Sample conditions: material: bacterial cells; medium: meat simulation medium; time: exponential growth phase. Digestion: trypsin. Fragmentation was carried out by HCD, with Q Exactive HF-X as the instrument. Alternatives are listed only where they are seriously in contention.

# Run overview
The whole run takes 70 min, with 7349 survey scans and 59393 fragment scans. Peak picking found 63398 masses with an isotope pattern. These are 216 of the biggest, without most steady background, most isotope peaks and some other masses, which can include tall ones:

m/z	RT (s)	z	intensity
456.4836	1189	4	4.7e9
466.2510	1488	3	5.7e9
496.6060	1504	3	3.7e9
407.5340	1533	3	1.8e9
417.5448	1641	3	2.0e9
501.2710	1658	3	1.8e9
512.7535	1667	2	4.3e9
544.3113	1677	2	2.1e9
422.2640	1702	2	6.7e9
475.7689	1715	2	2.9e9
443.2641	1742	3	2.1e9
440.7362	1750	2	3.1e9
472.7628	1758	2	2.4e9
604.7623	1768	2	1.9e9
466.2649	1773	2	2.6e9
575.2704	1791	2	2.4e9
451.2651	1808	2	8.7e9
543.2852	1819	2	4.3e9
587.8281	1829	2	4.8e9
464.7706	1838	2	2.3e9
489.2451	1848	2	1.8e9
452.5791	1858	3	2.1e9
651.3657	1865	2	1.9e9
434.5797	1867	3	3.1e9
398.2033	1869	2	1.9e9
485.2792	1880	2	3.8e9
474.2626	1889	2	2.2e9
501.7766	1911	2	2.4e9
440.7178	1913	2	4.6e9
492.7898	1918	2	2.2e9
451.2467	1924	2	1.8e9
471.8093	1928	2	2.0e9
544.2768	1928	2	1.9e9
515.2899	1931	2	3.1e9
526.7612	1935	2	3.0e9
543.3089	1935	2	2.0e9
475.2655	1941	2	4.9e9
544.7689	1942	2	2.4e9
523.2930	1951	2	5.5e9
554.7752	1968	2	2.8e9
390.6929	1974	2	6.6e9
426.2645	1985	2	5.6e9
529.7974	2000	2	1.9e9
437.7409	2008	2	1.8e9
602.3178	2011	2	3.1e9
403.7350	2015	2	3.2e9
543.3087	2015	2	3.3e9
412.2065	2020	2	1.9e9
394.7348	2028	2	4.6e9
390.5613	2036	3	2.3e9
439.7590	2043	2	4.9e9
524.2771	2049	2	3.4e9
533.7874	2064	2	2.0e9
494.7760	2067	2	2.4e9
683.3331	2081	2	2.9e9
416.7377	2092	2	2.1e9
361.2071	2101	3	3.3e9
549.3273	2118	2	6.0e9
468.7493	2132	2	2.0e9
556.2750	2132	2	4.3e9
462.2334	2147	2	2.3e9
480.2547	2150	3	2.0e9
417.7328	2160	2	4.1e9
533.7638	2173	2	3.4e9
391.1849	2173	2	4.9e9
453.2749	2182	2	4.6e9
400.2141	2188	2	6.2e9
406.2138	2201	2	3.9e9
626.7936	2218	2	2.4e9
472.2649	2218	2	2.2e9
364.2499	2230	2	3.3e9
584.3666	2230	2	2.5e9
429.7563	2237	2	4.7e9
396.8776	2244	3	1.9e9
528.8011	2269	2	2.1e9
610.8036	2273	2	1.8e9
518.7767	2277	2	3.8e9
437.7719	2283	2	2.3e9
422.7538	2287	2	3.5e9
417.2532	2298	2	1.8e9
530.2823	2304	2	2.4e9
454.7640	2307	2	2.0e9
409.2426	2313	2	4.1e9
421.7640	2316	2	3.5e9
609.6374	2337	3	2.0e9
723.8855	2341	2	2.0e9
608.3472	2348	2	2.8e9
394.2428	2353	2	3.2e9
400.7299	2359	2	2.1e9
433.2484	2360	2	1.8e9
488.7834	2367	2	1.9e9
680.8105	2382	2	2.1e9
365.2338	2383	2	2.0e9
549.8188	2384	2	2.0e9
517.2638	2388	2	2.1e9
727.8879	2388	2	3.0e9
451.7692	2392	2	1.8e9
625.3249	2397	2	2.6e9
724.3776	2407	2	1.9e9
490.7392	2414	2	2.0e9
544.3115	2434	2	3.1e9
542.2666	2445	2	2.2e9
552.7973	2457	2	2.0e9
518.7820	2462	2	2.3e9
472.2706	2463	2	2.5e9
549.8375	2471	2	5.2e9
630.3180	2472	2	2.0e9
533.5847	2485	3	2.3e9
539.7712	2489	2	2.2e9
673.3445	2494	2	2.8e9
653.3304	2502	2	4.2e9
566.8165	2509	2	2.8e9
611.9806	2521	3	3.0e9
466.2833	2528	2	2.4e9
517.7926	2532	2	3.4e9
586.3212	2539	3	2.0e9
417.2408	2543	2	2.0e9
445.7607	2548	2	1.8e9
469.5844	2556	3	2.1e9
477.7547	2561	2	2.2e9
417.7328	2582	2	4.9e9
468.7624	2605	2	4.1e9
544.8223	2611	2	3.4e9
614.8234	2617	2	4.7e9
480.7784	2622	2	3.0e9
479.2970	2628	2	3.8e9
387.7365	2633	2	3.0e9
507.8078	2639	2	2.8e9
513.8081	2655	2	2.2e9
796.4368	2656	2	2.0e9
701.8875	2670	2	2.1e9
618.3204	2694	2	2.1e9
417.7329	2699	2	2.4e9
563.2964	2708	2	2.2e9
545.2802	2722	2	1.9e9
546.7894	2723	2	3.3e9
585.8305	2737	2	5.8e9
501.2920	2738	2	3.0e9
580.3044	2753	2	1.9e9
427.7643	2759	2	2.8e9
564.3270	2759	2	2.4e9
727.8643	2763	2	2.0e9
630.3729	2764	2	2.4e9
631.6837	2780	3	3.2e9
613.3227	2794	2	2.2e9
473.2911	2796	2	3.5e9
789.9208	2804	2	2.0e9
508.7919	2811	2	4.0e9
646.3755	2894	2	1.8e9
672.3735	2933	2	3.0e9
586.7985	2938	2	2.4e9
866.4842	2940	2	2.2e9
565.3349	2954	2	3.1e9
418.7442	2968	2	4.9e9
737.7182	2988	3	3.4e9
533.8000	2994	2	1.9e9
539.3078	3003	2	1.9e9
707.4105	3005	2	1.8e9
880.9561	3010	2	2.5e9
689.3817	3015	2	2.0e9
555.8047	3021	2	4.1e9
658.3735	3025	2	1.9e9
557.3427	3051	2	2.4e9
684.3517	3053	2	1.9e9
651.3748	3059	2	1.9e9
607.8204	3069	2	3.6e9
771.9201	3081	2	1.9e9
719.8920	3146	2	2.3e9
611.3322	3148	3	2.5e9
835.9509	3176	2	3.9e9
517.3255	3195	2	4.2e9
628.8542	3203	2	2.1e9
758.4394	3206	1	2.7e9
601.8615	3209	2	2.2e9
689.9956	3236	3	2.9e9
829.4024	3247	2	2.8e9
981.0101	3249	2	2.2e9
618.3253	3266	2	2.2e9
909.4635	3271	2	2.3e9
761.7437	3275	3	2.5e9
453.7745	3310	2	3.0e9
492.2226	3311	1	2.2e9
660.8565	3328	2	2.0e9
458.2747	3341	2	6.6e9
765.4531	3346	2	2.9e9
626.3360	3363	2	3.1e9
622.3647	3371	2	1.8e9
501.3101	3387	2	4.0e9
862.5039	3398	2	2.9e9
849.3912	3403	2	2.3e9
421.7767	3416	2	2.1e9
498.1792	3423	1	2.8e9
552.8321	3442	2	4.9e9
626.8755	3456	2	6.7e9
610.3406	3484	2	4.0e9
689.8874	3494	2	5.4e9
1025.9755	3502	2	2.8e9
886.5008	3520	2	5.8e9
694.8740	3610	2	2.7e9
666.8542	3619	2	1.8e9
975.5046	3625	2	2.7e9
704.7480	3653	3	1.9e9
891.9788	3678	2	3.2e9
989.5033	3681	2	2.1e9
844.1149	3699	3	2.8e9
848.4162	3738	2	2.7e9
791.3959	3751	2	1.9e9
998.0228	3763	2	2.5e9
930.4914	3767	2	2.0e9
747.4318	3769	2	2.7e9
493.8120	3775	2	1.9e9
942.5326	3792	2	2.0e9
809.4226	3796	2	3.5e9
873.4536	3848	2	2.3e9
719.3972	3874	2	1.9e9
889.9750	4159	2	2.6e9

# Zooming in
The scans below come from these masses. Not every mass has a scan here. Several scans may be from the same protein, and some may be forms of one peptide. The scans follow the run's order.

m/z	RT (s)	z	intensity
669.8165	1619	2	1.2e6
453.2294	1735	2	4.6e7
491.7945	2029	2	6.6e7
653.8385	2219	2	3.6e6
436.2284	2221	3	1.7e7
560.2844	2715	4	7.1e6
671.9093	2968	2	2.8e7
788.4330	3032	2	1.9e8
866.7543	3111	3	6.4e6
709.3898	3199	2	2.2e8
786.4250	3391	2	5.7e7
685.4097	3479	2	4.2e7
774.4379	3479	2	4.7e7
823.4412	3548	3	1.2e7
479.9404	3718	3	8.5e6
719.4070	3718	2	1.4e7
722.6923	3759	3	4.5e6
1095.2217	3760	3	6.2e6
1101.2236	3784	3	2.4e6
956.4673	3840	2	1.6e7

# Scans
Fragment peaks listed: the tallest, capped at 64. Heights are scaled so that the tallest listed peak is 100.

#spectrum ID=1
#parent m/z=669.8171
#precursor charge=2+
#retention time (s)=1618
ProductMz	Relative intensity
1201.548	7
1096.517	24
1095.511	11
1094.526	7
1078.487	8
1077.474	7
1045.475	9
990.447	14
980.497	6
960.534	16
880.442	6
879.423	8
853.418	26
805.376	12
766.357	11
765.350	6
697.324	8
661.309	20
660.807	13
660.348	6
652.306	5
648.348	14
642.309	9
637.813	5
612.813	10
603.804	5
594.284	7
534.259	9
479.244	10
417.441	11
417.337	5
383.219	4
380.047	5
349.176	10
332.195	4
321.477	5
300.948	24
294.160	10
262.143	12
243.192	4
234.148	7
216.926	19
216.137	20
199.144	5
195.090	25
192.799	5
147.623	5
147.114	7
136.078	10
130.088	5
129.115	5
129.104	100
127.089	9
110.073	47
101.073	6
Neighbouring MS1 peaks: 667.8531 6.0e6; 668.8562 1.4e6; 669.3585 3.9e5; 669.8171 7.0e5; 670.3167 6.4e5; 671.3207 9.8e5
Peptide matches:
  HGVNAYYGQSKD	confident
Protein: L-ribulose-5-phosphate 4-epimerase (KIJ12_00130, A0A9Q3XS32)
Ion assignments:
101.073,immonium Q
110.073,immonium H
136.078,immonium Y
195.090,b2
262.143,y2
294.160,b3
349.176,y3
479.244,b5
534.259,y5
594.284,b11-H2O++
642.309,b6
660.807,precursor-H2O++
661.309,precursor-NH3++
697.324,y6
805.376,b7
990.447,b9
1045.475,y9

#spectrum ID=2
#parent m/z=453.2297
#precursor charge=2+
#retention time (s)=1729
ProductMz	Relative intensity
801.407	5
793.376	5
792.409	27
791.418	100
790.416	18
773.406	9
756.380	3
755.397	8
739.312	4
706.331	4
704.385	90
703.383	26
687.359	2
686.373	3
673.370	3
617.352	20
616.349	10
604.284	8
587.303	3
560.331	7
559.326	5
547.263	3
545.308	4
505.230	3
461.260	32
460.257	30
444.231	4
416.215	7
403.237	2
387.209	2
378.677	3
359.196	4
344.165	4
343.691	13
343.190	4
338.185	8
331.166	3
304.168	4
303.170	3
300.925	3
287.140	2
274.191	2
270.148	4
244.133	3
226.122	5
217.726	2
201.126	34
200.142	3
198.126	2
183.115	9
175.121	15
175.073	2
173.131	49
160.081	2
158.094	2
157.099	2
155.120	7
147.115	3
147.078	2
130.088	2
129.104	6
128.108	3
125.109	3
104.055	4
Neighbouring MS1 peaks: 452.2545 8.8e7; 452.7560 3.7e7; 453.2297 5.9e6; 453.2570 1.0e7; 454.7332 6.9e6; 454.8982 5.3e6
Peptide matches:
  LSTGMGPDK	confident
Protein: Exopolyphosphatase (C122C_0191, A0A9Q3XSC2)
Ion assignments:
104.055,immonium M
129.104,y1-H2O
130.088,y1-NH3
147.115,y1
173.131,a2
183.115,b2-H2O
201.126,b2
244.133,y2-H2O
344.165,y7-H2O++
359.196,b4
416.215,y4
547.263,b6
604.284,y6

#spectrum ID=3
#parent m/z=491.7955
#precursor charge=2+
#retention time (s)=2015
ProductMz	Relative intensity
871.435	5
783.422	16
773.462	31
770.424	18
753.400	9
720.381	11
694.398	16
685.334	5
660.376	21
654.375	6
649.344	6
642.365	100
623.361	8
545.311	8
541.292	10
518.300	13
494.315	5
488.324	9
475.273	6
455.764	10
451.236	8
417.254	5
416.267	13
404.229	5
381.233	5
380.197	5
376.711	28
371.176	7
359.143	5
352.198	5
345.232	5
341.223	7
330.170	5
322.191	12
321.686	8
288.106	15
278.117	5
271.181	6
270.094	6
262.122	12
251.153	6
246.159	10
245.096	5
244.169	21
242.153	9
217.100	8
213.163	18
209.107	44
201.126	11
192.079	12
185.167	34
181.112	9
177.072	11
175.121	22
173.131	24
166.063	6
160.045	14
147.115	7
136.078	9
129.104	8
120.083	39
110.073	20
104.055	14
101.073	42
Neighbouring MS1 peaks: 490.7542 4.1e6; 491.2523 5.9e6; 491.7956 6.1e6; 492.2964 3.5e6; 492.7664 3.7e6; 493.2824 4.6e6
Peptide matches:
  VLQPEAVAR	confident
Protein: Exopolyphosphatase (C122C_0191, A0A9Q3XSC2)
Ion assignments:
101.073,immonium Q
175.121,y1
185.167,a2
213.163,b2
242.153,internal-AVA
246.159,y2
321.686,y6++
341.223,b3
345.232,y3
376.711,y7-H2O++
416.267,y4
545.311,y5
642.365,y6
753.400,y7-NH3
770.424,y7
Looks chimeric with: AHLGDIVTR/2 at m/z 491.28, with b2 209.107, b3 322.191, y4 488.324, y6 660.376, y7 773.462

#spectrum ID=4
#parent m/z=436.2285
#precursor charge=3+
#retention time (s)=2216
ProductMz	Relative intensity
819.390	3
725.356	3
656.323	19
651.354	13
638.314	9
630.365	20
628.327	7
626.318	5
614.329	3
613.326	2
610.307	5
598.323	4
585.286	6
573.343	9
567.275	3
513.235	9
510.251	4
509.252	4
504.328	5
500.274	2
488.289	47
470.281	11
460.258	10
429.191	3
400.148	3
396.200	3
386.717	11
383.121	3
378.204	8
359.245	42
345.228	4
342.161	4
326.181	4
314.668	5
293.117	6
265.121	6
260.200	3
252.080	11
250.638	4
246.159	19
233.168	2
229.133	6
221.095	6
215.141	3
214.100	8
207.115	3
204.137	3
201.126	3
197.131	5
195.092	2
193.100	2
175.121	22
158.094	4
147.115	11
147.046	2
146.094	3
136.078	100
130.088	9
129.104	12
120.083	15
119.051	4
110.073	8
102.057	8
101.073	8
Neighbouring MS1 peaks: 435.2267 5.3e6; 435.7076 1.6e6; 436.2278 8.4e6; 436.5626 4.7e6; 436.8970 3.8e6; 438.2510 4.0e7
Peptide matches:
  FGHSVGAYEIAR	confident
Protein: Deoxyguanosinetriphosphate triphosphohydrolase (C122C_1981, A0ABM9V0U4)
Ion assignments:
102.057,immonium E
110.073,immonium H
120.083,immonium F
136.078,immonium Y
158.094,y1-NH3
175.121,y1
195.092,internal-GH
229.133,y2-NH3
246.159,y2
265.121,internal-YE-CO
293.117,internal-YE
326.181,y5++
342.161,b3
359.245,y3
429.191,b4
470.281,y4-H2O
488.289,y4
510.251,b5-H2O
567.275,b6-H2O
585.286,b6
628.327,a7
638.314,b7-H2O
651.354,y5
656.323,b7
819.390,b8

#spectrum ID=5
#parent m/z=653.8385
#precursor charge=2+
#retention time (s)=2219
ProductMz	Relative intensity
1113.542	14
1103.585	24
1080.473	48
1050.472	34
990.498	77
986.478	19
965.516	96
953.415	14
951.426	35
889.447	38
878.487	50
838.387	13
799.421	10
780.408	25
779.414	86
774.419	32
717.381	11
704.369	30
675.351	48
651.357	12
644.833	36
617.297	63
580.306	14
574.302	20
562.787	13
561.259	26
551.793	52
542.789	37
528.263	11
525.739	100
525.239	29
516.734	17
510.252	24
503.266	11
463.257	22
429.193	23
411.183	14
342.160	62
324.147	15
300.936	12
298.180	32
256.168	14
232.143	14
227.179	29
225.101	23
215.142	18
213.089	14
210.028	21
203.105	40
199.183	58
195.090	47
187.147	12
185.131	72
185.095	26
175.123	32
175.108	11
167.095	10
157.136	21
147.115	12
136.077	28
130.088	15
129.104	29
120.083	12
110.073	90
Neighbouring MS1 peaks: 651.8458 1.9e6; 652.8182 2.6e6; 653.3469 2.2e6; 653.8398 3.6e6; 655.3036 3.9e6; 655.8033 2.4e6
Same neutral mass as scan 4, at another charge and at about the same time. Recurring here: that scan's b3, b4, y1 and y5.
Peptide matches:
  FGHSVGAYEIAR	confident
Protein: Deoxyguanosinetriphosphate triphosphohydrolase (C122C_1981, A0ABM9V0U4)
Ion assignments:
110.073,immonium H
120.083,immonium F
136.077,immonium Y
175.123,y1
324.147,b3-H2O
342.160,b3
411.183,b4-H2O
429.193,b4
510.252,b5-H2O
528.263,b5
542.789,y10-H2O++
551.793,y10++
580.306,y11++
644.833,precursor-H2O++
651.357,y5
779.414,y7
878.487,y8
965.516,y9

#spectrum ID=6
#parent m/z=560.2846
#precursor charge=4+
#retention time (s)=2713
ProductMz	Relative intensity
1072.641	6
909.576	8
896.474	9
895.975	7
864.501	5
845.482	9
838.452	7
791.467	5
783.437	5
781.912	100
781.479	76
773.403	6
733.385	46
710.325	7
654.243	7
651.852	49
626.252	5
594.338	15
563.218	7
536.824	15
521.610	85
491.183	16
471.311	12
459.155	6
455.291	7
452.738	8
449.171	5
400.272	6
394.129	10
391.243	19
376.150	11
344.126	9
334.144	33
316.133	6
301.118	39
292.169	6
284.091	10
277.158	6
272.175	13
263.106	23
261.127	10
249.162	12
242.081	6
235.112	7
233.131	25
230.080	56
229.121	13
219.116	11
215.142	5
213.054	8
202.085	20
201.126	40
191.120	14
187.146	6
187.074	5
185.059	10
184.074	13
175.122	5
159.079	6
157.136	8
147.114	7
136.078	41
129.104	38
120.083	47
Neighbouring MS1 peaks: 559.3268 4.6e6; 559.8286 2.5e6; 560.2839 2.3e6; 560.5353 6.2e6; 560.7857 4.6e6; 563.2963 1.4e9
Peptide matches:
  NDAFDLPYDDYKPNVAKPR	confident
Protein: Deoxyguanosinetriphosphate triphosphohydrolase (C122C_1981, A0ABM9V0U4)
Ion assignments:
120.083,immonium F
136.078,immonium Y
159.079,internal-DA-CO
175.122,y1
187.074,internal-DA
191.120,internal-AF-CO
201.126,internal-DL-CO
202.085,a2
213.054,b2-NH3
219.116,internal-AF
229.121,internal-DL
230.080,b2
233.131,internal-PY-CO
235.112,internal-FD-CO
261.127,internal-PY
263.106,internal-FD
272.175,y2
284.091,b3-NH3
292.169,internal-YK
301.118,b3
334.144,internal-DAF
391.243,y7++
394.129,internal-YDD
400.272,y3
449.171,internal-DAFD
455.291,y8++
471.311,y4
491.183,internal-PYDD
521.610,y13+++
536.824,y9++
563.218,b5
594.338,y10++
651.852,y11++
733.385,y12++
773.403,y13-NH3++
781.479,y7
781.912,y13++
838.452,y14++
895.975,y15++
896.474,y15++ iso1
909.576,y8
1072.641,y9

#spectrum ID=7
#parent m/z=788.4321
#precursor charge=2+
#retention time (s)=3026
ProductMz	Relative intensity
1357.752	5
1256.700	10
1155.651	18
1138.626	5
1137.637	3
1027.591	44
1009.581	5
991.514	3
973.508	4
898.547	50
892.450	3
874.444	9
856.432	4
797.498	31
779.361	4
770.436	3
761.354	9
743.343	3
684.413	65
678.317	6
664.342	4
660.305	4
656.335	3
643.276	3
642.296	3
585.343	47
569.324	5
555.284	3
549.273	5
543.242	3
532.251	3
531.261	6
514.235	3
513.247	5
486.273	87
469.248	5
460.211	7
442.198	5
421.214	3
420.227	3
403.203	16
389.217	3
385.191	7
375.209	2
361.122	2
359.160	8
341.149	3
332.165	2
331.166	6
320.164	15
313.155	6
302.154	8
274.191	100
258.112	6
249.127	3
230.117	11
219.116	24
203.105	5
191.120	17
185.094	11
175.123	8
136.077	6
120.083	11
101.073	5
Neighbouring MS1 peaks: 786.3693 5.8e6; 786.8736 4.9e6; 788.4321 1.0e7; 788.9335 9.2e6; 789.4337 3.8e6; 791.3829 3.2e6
Peptide matches:
  AFTTQETIVVPDVR	confident
Protein: GAF domain-containing protein (KIJ12_03415, A0A9Q3SUY9)
Ion assignments:
101.073,immonium Q
120.083,immonium F
175.123,y1
185.094,internal-TT-H2O
191.120,a2
203.105,internal-TT
219.116,b2
230.117,internal-TQ
249.127,internal-FT
258.112,internal-QE
274.191,y2
302.154,b3-H2O
313.155,internal-TTQ-H2O
320.164,b3
331.166,internal-TTQ
341.149,internal-TQE-H2O
359.160,internal-TQE
389.217,y3
403.203,b4-H2O
421.214,b4
460.211,internal-TTQE
469.248,y4-NH3
486.273,y4
531.261,b5-H2O
532.251,b5-NH3
549.273,b5
569.324,y10-H2O++
585.343,y5
660.305,b6-H2O
678.317,b6
684.413,y6
761.354,b7-H2O
779.361,b7
797.498,y7
874.444,b8-H2O
892.450,b8
898.547,y8
973.508,b9-H2O
991.514,b9
1009.581,y9-H2O
1027.591,y9
1137.637,y10-H2O
1138.626,y10-NH3
1155.651,y10
1256.700,y11
1357.752,y12

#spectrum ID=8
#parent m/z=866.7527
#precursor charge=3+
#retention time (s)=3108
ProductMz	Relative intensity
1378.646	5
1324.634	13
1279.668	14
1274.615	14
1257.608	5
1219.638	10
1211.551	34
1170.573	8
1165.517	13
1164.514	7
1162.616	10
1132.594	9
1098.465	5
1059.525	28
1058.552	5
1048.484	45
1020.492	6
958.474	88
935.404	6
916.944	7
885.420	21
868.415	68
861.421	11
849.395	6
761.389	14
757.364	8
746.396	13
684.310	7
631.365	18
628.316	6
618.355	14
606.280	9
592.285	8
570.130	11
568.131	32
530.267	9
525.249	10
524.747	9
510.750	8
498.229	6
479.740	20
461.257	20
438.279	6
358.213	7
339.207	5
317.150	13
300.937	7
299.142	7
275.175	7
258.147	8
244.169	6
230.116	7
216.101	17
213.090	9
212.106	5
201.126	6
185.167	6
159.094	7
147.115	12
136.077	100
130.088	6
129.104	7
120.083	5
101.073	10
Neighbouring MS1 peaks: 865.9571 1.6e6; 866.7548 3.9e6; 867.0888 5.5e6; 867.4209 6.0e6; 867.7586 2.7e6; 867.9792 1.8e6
Peptide matches:
  ITEHFEQYYLSQTPDDGLWQK	confident
Protein: Deoxyguanosinetriphosphate triphosphohydrolase (C122C_1981, A0ABM9V0U4)
Ion assignments:
101.073,immonium Q
120.083,immonium F
129.104,y1-H2O
130.088,y1-NH3
136.077,immonium Y
147.115,y1
159.094,immonium W
201.126,internal-LS
212.106,internal-QT-H2O
213.090,internal-PD
216.101,internal-SQ
230.116,internal-QT
258.147,y2-NH3
275.175,y2
317.150,internal-SQT
461.257,y3
479.740,y8++
498.229,internal-PDDGL
524.747,b8++
525.249,b8++ iso1
530.267,y9++
606.280,b9++
628.316,b5
631.365,y5
684.310,internal-PDDGLW
746.396,y6
757.364,b6
861.421,y7
885.420,b7
958.474,y8
1020.492,a8
1048.484,b8
1059.525,y9
1211.551,b9
1274.615,y11
1324.634,b10

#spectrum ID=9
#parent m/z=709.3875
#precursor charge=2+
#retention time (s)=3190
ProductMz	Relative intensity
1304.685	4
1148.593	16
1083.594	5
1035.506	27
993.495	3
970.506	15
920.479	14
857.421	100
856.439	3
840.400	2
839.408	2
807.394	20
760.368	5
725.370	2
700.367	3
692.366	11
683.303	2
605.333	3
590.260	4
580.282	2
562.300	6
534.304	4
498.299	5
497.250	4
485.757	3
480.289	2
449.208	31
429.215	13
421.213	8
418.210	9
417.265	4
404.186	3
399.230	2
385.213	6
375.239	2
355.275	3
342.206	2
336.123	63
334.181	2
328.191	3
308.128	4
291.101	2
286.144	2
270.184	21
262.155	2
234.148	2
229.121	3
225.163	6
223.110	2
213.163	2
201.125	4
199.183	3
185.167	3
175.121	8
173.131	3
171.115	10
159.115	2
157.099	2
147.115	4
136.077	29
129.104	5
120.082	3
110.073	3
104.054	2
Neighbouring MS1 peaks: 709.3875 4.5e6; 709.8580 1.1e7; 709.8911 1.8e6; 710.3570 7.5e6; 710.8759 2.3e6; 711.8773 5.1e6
Peptide matches:
  IGVLDIDSTELSR	fairly confident
  IGVLDIDSTEISR	doubtful
Protein: GAF domain-containing protein (KIJ12_03415, A0A9Q3SUY9)
Ion assignments (best match):
171.115,b2
175.121,y1
262.155,y2
270.184,b3
328.191,internal-VLD
342.206,internal-LDI
375.239,y3
385.213,internal-GVLD
480.289,b5-H2O
498.299,b5
605.333,y5
692.366,y6
807.394,y7
920.479,y8
1035.506,y9
1148.593,y10
1304.685,y12

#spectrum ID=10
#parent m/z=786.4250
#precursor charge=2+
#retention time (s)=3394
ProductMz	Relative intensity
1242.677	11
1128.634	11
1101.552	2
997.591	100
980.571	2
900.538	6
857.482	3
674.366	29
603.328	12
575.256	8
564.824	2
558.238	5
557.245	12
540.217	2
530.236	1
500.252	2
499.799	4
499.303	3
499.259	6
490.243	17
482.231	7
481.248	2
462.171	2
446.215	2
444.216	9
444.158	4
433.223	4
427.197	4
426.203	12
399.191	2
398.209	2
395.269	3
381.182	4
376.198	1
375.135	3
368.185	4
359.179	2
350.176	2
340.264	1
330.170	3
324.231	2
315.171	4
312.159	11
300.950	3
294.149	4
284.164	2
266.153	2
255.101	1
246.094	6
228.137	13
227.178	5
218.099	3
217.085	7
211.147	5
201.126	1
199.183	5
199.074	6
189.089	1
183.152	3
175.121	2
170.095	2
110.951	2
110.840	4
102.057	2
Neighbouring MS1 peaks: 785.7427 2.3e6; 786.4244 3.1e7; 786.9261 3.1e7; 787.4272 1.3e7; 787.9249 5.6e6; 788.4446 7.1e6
Peptide matches:
  ESINMPLIALGGSNR	confident
Protein: Exopolyphosphatase (C122C_0191, A0A9Q3XSC2)
Ion assignments:
102.057,a1
175.121,y1
183.152,internal-PL-CO
189.089,a2
199.074,b2-H2O
199.183,internal-LI-CO
201.126,internal-SI
211.147,internal-PL
217.085,b2
218.099,internal-NM-CO
227.178,internal-LI
228.137,internal-IN
246.094,internal-NM
312.159,b3-H2O
315.171,internal-SIN
324.231,internal-PLI
330.170,b3
359.179,internal-INM
376.198,y3
395.269,internal-PLIA
426.203,b4-H2O
433.223,y4
444.216,b4
446.215,internal-SINM
490.243,y5
499.303,y10++
557.245,b5-H2O
564.824,y11++
575.256,b5
603.328,y6
674.366,y7
900.538,y9
980.571,y10-NH3
997.591,y10
1128.634,y11
1242.677,y12

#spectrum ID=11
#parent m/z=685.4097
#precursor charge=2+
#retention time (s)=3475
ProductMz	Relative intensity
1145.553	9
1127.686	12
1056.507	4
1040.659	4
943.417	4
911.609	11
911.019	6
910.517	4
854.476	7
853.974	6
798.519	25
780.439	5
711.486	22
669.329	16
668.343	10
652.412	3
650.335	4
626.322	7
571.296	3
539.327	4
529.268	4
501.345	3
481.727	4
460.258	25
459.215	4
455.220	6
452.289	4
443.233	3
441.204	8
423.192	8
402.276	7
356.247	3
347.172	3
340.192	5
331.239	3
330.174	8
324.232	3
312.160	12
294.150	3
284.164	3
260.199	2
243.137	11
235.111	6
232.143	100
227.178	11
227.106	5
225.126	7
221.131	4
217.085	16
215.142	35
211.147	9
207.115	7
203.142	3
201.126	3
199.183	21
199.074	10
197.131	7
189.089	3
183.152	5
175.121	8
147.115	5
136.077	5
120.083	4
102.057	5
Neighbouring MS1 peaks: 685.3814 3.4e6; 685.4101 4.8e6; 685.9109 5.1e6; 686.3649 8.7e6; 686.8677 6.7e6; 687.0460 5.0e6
Peptide matches:
  ELSELSPLVAAIK	confident
Protein: Deoxyguanosinetriphosphate triphosphohydrolase (C122C_1981, A0ABM9V0U4)
Ion assignments:
102.057,a1
147.115,y1
215.142,a2
225.126,b2-H2O
243.137,b2
260.199,y2
312.160,b3-H2O
330.174,b3
331.239,y3
356.247,y7++
402.276,y4
441.204,b4-H2O
452.289,internal-PLVAA
459.215,b4
501.345,y5
711.486,y7
798.519,y8
911.609,y9
1127.686,y11

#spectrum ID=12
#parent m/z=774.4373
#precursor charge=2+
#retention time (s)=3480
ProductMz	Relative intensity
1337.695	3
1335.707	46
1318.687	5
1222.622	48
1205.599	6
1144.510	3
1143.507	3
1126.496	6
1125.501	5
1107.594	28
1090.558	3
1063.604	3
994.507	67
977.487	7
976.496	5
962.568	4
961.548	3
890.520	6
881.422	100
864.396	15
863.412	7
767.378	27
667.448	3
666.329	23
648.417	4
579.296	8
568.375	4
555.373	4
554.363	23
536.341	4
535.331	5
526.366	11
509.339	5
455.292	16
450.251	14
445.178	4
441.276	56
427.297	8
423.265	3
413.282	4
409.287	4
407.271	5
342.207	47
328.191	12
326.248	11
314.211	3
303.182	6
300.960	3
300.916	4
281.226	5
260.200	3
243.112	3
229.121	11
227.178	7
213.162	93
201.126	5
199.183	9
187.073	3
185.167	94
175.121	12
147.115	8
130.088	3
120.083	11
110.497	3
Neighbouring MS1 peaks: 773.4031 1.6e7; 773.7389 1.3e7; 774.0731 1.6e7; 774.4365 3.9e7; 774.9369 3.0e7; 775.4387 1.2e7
Peptide matches:
  VILDLINTSEFQR	confident
Protein: Deoxyguanosinetriphosphate triphosphohydrolase (C122C_1981, A0ABM9V0U4)
Ion assignments:
120.083,immonium F
175.121,y1
185.167,a2
199.183,internal-IL-CO
201.126,internal-LD-CO
213.162,b2
227.178,internal-IL
229.121,internal-LD
303.182,y2
326.248,b3
342.207,internal-ILD
413.282,a4
423.265,b4-H2O
441.276,b4
450.251,y3
455.292,internal-ILDL
526.366,a5
554.363,b5
579.296,y4
666.329,y5
667.448,b6
767.378,y6
863.412,y7-H2O
864.396,y7-NH3
881.422,y7
976.496,y8-H2O
977.487,y8-NH3
994.507,y8
1090.558,y9-NH3
1107.594,y9
1205.599,y10-NH3
1222.622,y10
1318.687,y11-NH3
1335.707,y11
Looks chimeric with: EGFELLHSDDLTANQIQFLK/3 at m/z 773.40, with y1 147.115, b2 187.073, y2 260.200, y3 407.271, y4 535.331, y5 648.417, y7 890.520, b10 1143.507

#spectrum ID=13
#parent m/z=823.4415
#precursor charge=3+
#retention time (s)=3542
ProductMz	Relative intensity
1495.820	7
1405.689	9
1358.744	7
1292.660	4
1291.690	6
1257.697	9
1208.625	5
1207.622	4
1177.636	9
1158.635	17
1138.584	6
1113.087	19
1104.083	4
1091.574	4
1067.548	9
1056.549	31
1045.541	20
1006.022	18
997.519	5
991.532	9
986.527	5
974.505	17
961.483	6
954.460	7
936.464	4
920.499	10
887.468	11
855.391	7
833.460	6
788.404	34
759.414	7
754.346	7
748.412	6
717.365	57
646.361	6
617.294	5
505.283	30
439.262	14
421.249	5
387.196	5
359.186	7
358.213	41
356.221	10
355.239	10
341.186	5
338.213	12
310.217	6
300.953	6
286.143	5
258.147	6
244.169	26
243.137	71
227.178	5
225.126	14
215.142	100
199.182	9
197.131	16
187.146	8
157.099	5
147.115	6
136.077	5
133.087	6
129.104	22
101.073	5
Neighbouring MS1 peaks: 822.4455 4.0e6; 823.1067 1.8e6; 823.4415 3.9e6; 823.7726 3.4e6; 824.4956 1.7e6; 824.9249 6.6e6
Peptide matches:
  EIITGDTEIHTVLASVAPDFPNK picked at isotope +1	confident
Protein: Deoxyguanosinetriphosphate triphosphohydrolase (C122C_1981, A0ABM9V0U4)
Ion assignments:
129.104,y1-H2O
147.115,y1
199.182,internal-II-CO
215.142,a2
225.126,b2-H2O
227.178,internal-II
243.137,b2
258.147,internal-ASV
338.213,b3-H2O
341.186,y3-NH3
356.221,b3
358.213,y3
359.186,y6++
439.262,b4-H2O
505.283,y4
717.365,y6
748.412,y14++
788.404,y7
887.468,y8
974.505,y9
997.519,y19-NH3++
1006.022,y19++
1045.541,y10
1056.549,y20++
1104.083,b21++
1113.087,y21++
1158.635,y11
1257.697,y12
1358.744,y13
1495.820,y14

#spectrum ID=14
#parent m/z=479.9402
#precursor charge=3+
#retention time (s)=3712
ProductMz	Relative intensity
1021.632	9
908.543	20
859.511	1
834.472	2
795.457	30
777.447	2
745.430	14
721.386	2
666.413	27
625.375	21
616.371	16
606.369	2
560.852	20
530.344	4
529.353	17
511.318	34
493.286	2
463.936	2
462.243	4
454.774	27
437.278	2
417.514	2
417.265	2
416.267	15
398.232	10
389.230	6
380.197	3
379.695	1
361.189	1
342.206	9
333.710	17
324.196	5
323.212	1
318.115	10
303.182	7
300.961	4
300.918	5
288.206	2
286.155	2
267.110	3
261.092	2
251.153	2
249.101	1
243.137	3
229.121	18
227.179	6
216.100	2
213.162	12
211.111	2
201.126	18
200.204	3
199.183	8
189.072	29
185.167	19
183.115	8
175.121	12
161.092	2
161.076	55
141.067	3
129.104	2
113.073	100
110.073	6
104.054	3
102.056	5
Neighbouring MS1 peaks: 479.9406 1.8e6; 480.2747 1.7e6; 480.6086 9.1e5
Peptide matches:
  GMEVLLEHLLQR	confident
Protein: Deoxyguanosinetriphosphate triphosphohydrolase (C122C_1981, A0ABM9V0U4)
Ion assignments:
102.056,immonium E
104.054,immonium M
110.073,immonium H
161.076,a2
175.121,y1
185.167,internal-VL-CO
189.072,b2
199.183,internal-LL-CO
201.126,internal-EV-CO
211.111,internal-EV-H2O
213.162,internal-VL
227.179,internal-LL
229.121,internal-EV
243.137,internal-LE
249.101,internal-EH-H2O
251.153,internal-HL
261.092,internal-ME
267.110,internal-EH
286.155,y2-NH3
303.182,y2
318.115,b3
324.196,internal-EVL-H2O
333.710,y5++
342.206,internal-EVL
380.197,internal-LEH
389.230,y6-H2O++
398.232,y6++
416.267,y3
454.774,y7++
493.286,internal-LLEH
511.318,y8++
529.353,y4
560.852,y9++
616.371,y10-H2O++
625.375,y10++
666.413,y5
777.447,y6-H2O
795.457,y6
908.543,y7
1021.632,y8

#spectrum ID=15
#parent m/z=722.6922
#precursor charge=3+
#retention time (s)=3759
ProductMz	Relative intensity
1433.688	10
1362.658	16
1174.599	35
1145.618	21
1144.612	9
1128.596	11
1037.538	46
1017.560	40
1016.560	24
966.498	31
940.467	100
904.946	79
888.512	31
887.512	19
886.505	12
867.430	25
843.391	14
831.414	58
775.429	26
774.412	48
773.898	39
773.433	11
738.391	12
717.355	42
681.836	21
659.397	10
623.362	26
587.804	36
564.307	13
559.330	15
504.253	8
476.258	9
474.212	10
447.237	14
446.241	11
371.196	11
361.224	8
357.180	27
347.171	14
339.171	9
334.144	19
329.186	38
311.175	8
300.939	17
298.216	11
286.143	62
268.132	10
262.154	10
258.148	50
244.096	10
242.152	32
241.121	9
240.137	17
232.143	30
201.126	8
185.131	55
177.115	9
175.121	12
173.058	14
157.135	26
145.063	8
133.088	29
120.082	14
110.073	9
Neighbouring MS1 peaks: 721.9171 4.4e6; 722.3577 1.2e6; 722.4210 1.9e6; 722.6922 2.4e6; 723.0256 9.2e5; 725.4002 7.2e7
Peptide matches:
  N[Deamidated]GIAFDIAGMHAVEDYVVSR picked at isotope +1	fairly confident
Protein: Deoxyguanosinetriphosphate triphosphohydrolase (C122C_1981, A0ABM9V0U4)
Ion assignments:
110.073,immonium H
120.082,immonium F
145.063,a2
157.135,internal-IA-CO
173.058,b2
175.121,y1
185.131,internal-IA
242.152,internal-GIA
258.148,a3
262.154,y2
268.132,b3-H2O
286.143,b3
329.186,a4
334.144,internal-AFD
339.171,b4-H2O
357.180,b4
361.224,y3
476.258,a5
504.253,b5
587.804,y10++
623.362,y5
681.836,y12++
717.355,y13++
738.391,y6
773.898,y14++
831.414,y15++
843.391,b9-NH3
867.430,y7
904.946,y16++
940.467,y17++
966.498,y8
1037.538,y9
1174.599,y10
1362.658,y12
1433.688,y13

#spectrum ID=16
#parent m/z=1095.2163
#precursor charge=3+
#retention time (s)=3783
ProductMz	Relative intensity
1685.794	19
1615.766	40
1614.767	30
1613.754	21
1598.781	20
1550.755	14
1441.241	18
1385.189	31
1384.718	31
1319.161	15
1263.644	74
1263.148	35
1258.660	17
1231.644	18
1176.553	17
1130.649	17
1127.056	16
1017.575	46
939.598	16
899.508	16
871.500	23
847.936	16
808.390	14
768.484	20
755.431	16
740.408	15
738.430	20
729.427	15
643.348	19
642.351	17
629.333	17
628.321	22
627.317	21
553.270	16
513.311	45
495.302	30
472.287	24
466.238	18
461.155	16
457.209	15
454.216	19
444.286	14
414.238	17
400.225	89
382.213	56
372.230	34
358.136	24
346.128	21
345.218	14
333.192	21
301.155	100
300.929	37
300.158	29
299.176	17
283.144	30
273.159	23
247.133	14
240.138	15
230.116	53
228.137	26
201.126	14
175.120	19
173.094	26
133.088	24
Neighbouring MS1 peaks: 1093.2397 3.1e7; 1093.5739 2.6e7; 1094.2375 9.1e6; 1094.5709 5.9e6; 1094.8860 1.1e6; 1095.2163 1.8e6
Peptide matches:
  EGILFEQIAANTGHNVVSPEPAAMTIDTEDL picked at isotope +1	tentative
Protein: Exopolyphosphatase (C122C_0191, A0A9Q3XSC2), if the peptide is right
Ion assignments:
247.133,y2
300.158,b3
847.936,b16++
1176.553,y11

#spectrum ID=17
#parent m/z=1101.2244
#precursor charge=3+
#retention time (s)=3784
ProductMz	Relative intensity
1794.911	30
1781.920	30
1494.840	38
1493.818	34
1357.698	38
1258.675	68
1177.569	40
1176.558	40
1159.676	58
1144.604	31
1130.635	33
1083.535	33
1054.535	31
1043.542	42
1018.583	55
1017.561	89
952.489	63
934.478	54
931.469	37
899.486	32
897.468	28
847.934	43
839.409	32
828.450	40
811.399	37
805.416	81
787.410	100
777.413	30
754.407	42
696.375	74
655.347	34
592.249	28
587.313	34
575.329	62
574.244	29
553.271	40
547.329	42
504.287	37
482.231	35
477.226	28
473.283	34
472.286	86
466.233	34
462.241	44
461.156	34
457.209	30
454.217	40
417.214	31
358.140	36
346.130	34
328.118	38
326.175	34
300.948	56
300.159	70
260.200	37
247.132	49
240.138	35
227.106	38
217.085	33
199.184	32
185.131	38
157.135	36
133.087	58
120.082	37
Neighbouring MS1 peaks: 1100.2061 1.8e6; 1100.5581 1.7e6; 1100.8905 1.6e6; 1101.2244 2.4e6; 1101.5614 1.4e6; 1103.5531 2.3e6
Peptide matches:
  EGILFEQIAANTGHNVVSPEPAAM[Oxidation]TIDTEDL picked at isotope +3	tentative
  EGILFEQIAANTGHNVVSP[Oxidation]EPAAMTIDTEDL picked at isotope +3	doubtful
Protein: Exopolyphosphatase (C122C_0191, A0A9Q3XSC2), if the peptide is right
Ion assignments (best match):
120.082,immonium F
247.132,y2
300.159,b3
477.226,y4
574.244,y5-H2O
592.249,y5
839.409,b16-NH3++
847.934,b16++
897.468,b17++
1176.558,y23-NH3++

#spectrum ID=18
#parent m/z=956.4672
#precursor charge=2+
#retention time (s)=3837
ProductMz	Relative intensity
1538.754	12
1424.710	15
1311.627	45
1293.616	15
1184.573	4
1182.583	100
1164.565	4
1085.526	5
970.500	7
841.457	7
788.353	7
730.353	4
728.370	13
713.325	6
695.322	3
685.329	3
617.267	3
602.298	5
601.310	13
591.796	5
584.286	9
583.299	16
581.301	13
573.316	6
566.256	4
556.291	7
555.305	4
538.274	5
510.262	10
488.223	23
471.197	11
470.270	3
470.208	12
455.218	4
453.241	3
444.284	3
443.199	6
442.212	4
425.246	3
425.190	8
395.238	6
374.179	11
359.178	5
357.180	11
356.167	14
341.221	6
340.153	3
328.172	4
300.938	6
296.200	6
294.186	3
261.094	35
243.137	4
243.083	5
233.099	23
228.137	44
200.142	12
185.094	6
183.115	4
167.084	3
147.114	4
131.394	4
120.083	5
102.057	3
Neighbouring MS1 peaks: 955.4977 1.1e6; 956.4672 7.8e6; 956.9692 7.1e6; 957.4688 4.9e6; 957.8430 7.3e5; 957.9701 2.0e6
Peptide matches:
  EMLNIEPDELFADTFK	confident
Protein: Deoxyguanosinetriphosphate triphosphohydrolase (C122C_1981, A0ABM9V0U4)
Ion assignments:
102.057,a1
120.083,immonium F
147.114,y1
200.142,internal-LN-CO
228.137,internal-LN
233.099,a2
243.083,b2-H2O
243.137,internal-IE
261.094,b2
294.186,y2
341.221,internal-LNI
356.167,b3-H2O
357.180,internal-NIE
359.178,internal-MLN
374.179,b3
395.238,y3
455.218,internal-IEPD
470.208,b4-H2O
470.270,internal-LNIE
471.197,b4-NH3
488.223,b4
510.262,y4
573.316,a5
581.301,y5
583.299,b5-H2O
584.286,b5-NH3
591.796,y10++
601.310,b5
713.325,b6-NH3
728.370,y6
730.353,b6
841.457,y7
970.500,y8
1085.526,y9
1164.565,y10-H2O
1182.583,y10
1184.573,b10
1293.616,y11-H2O
1311.627,y11
1424.710,y12
1538.754,y13

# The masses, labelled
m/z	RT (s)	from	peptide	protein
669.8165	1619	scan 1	HGVNAYYGQSKD	L-ribulose-5-phosphate 4-epimerase (A0A9Q3XS32)
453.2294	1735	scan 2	LSTGMGPDK	Exopolyphosphatase (A0A9Q3XSC2)
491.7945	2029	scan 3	VLQPEAVAR	Exopolyphosphatase (A0A9Q3XSC2)
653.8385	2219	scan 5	FGHSVGAYEIAR	Deoxyguanosinetriphosphate triphosphohydrolase (A0ABM9V0U4)
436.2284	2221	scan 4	FGHSVGAYEIAR	Deoxyguanosinetriphosphate triphosphohydrolase (A0ABM9V0U4)
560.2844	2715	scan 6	NDAFDLPYDDYKPNVAKPR	Deoxyguanosinetriphosphate triphosphohydrolase (A0ABM9V0U4)
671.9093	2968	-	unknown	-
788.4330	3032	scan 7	AFTTQETIVVPDVR	GAF domain-containing protein (A0A9Q3SUY9)
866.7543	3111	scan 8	ITEHFEQYYLSQTPDDGLWQK	Deoxyguanosinetriphosphate triphosphohydrolase (A0ABM9V0U4)
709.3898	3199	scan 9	IGVLDIDSTELSR	GAF domain-containing protein (A0A9Q3SUY9)
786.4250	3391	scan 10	ESINMPLIALGGSNR	Exopolyphosphatase (A0A9Q3XSC2)
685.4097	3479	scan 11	ELSELSPLVAAIK	Deoxyguanosinetriphosphate triphosphohydrolase (A0ABM9V0U4)
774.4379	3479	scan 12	VILDLINTSEFQR	Deoxyguanosinetriphosphate triphosphohydrolase (A0ABM9V0U4)
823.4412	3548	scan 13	EIITGDTEIHTVLASVAPDFPNK picked at isotope +1	Deoxyguanosinetriphosphate triphosphohydrolase (A0ABM9V0U4)
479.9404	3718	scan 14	GMEVLLEHLLQR	Deoxyguanosinetriphosphate triphosphohydrolase (A0ABM9V0U4)
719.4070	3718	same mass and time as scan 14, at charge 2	GMEVLLEHLLQR	Deoxyguanosinetriphosphate triphosphohydrolase (A0ABM9V0U4)
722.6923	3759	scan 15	N[Deamidated]GIAFDIAGMHAVEDYVVSR picked at isotope +1	Deoxyguanosinetriphosphate triphosphohydrolase (A0ABM9V0U4)
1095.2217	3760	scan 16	EGILFEQIAANTGHNVVSPEPAAMTIDTEDL picked at isotope +1 (only a guess)	Exopolyphosphatase (A0A9Q3XSC2), if the peptide is right
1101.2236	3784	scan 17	EGILFEQIAANTGHNVVSPEPAAM[Oxidation]TIDTEDL picked at isotope +3 (only a guess)	Exopolyphosphatase (A0A9Q3XSC2), if the peptide is right
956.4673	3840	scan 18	EMLNIEPDELFADTFK	Deoxyguanosinetriphosphate triphosphohydrolase (A0ABM9V0U4)

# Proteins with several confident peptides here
- Scans 2, 3 and 10: 3 peptides of Exopolyphosphatase (C122C_0191, A0A9Q3XSC2). These scans cover residues 39-56 and 199-213 of its 327 residues. Scans 16 and 17 may belong here too.
- Scans 4, 5, 6, 8, 11, 12, 13, 14, 15 and 18: 9 peptides of Deoxyguanosinetriphosphate triphosphohydrolase (C122C_1981, A0ABM9V0U4). These scans cover residues 26-38, 60-71, 73-93, 131-153, 211-230, 245-256, 360-378, 392-404 and 418-433 of its 451 residues.
- Scans 7 and 9: 2 peptides of GAF domain-containing protein (KIJ12_03415, A0A9Q3SUY9). These scans cover residues 85-98 and 126-138 of its 161 residues.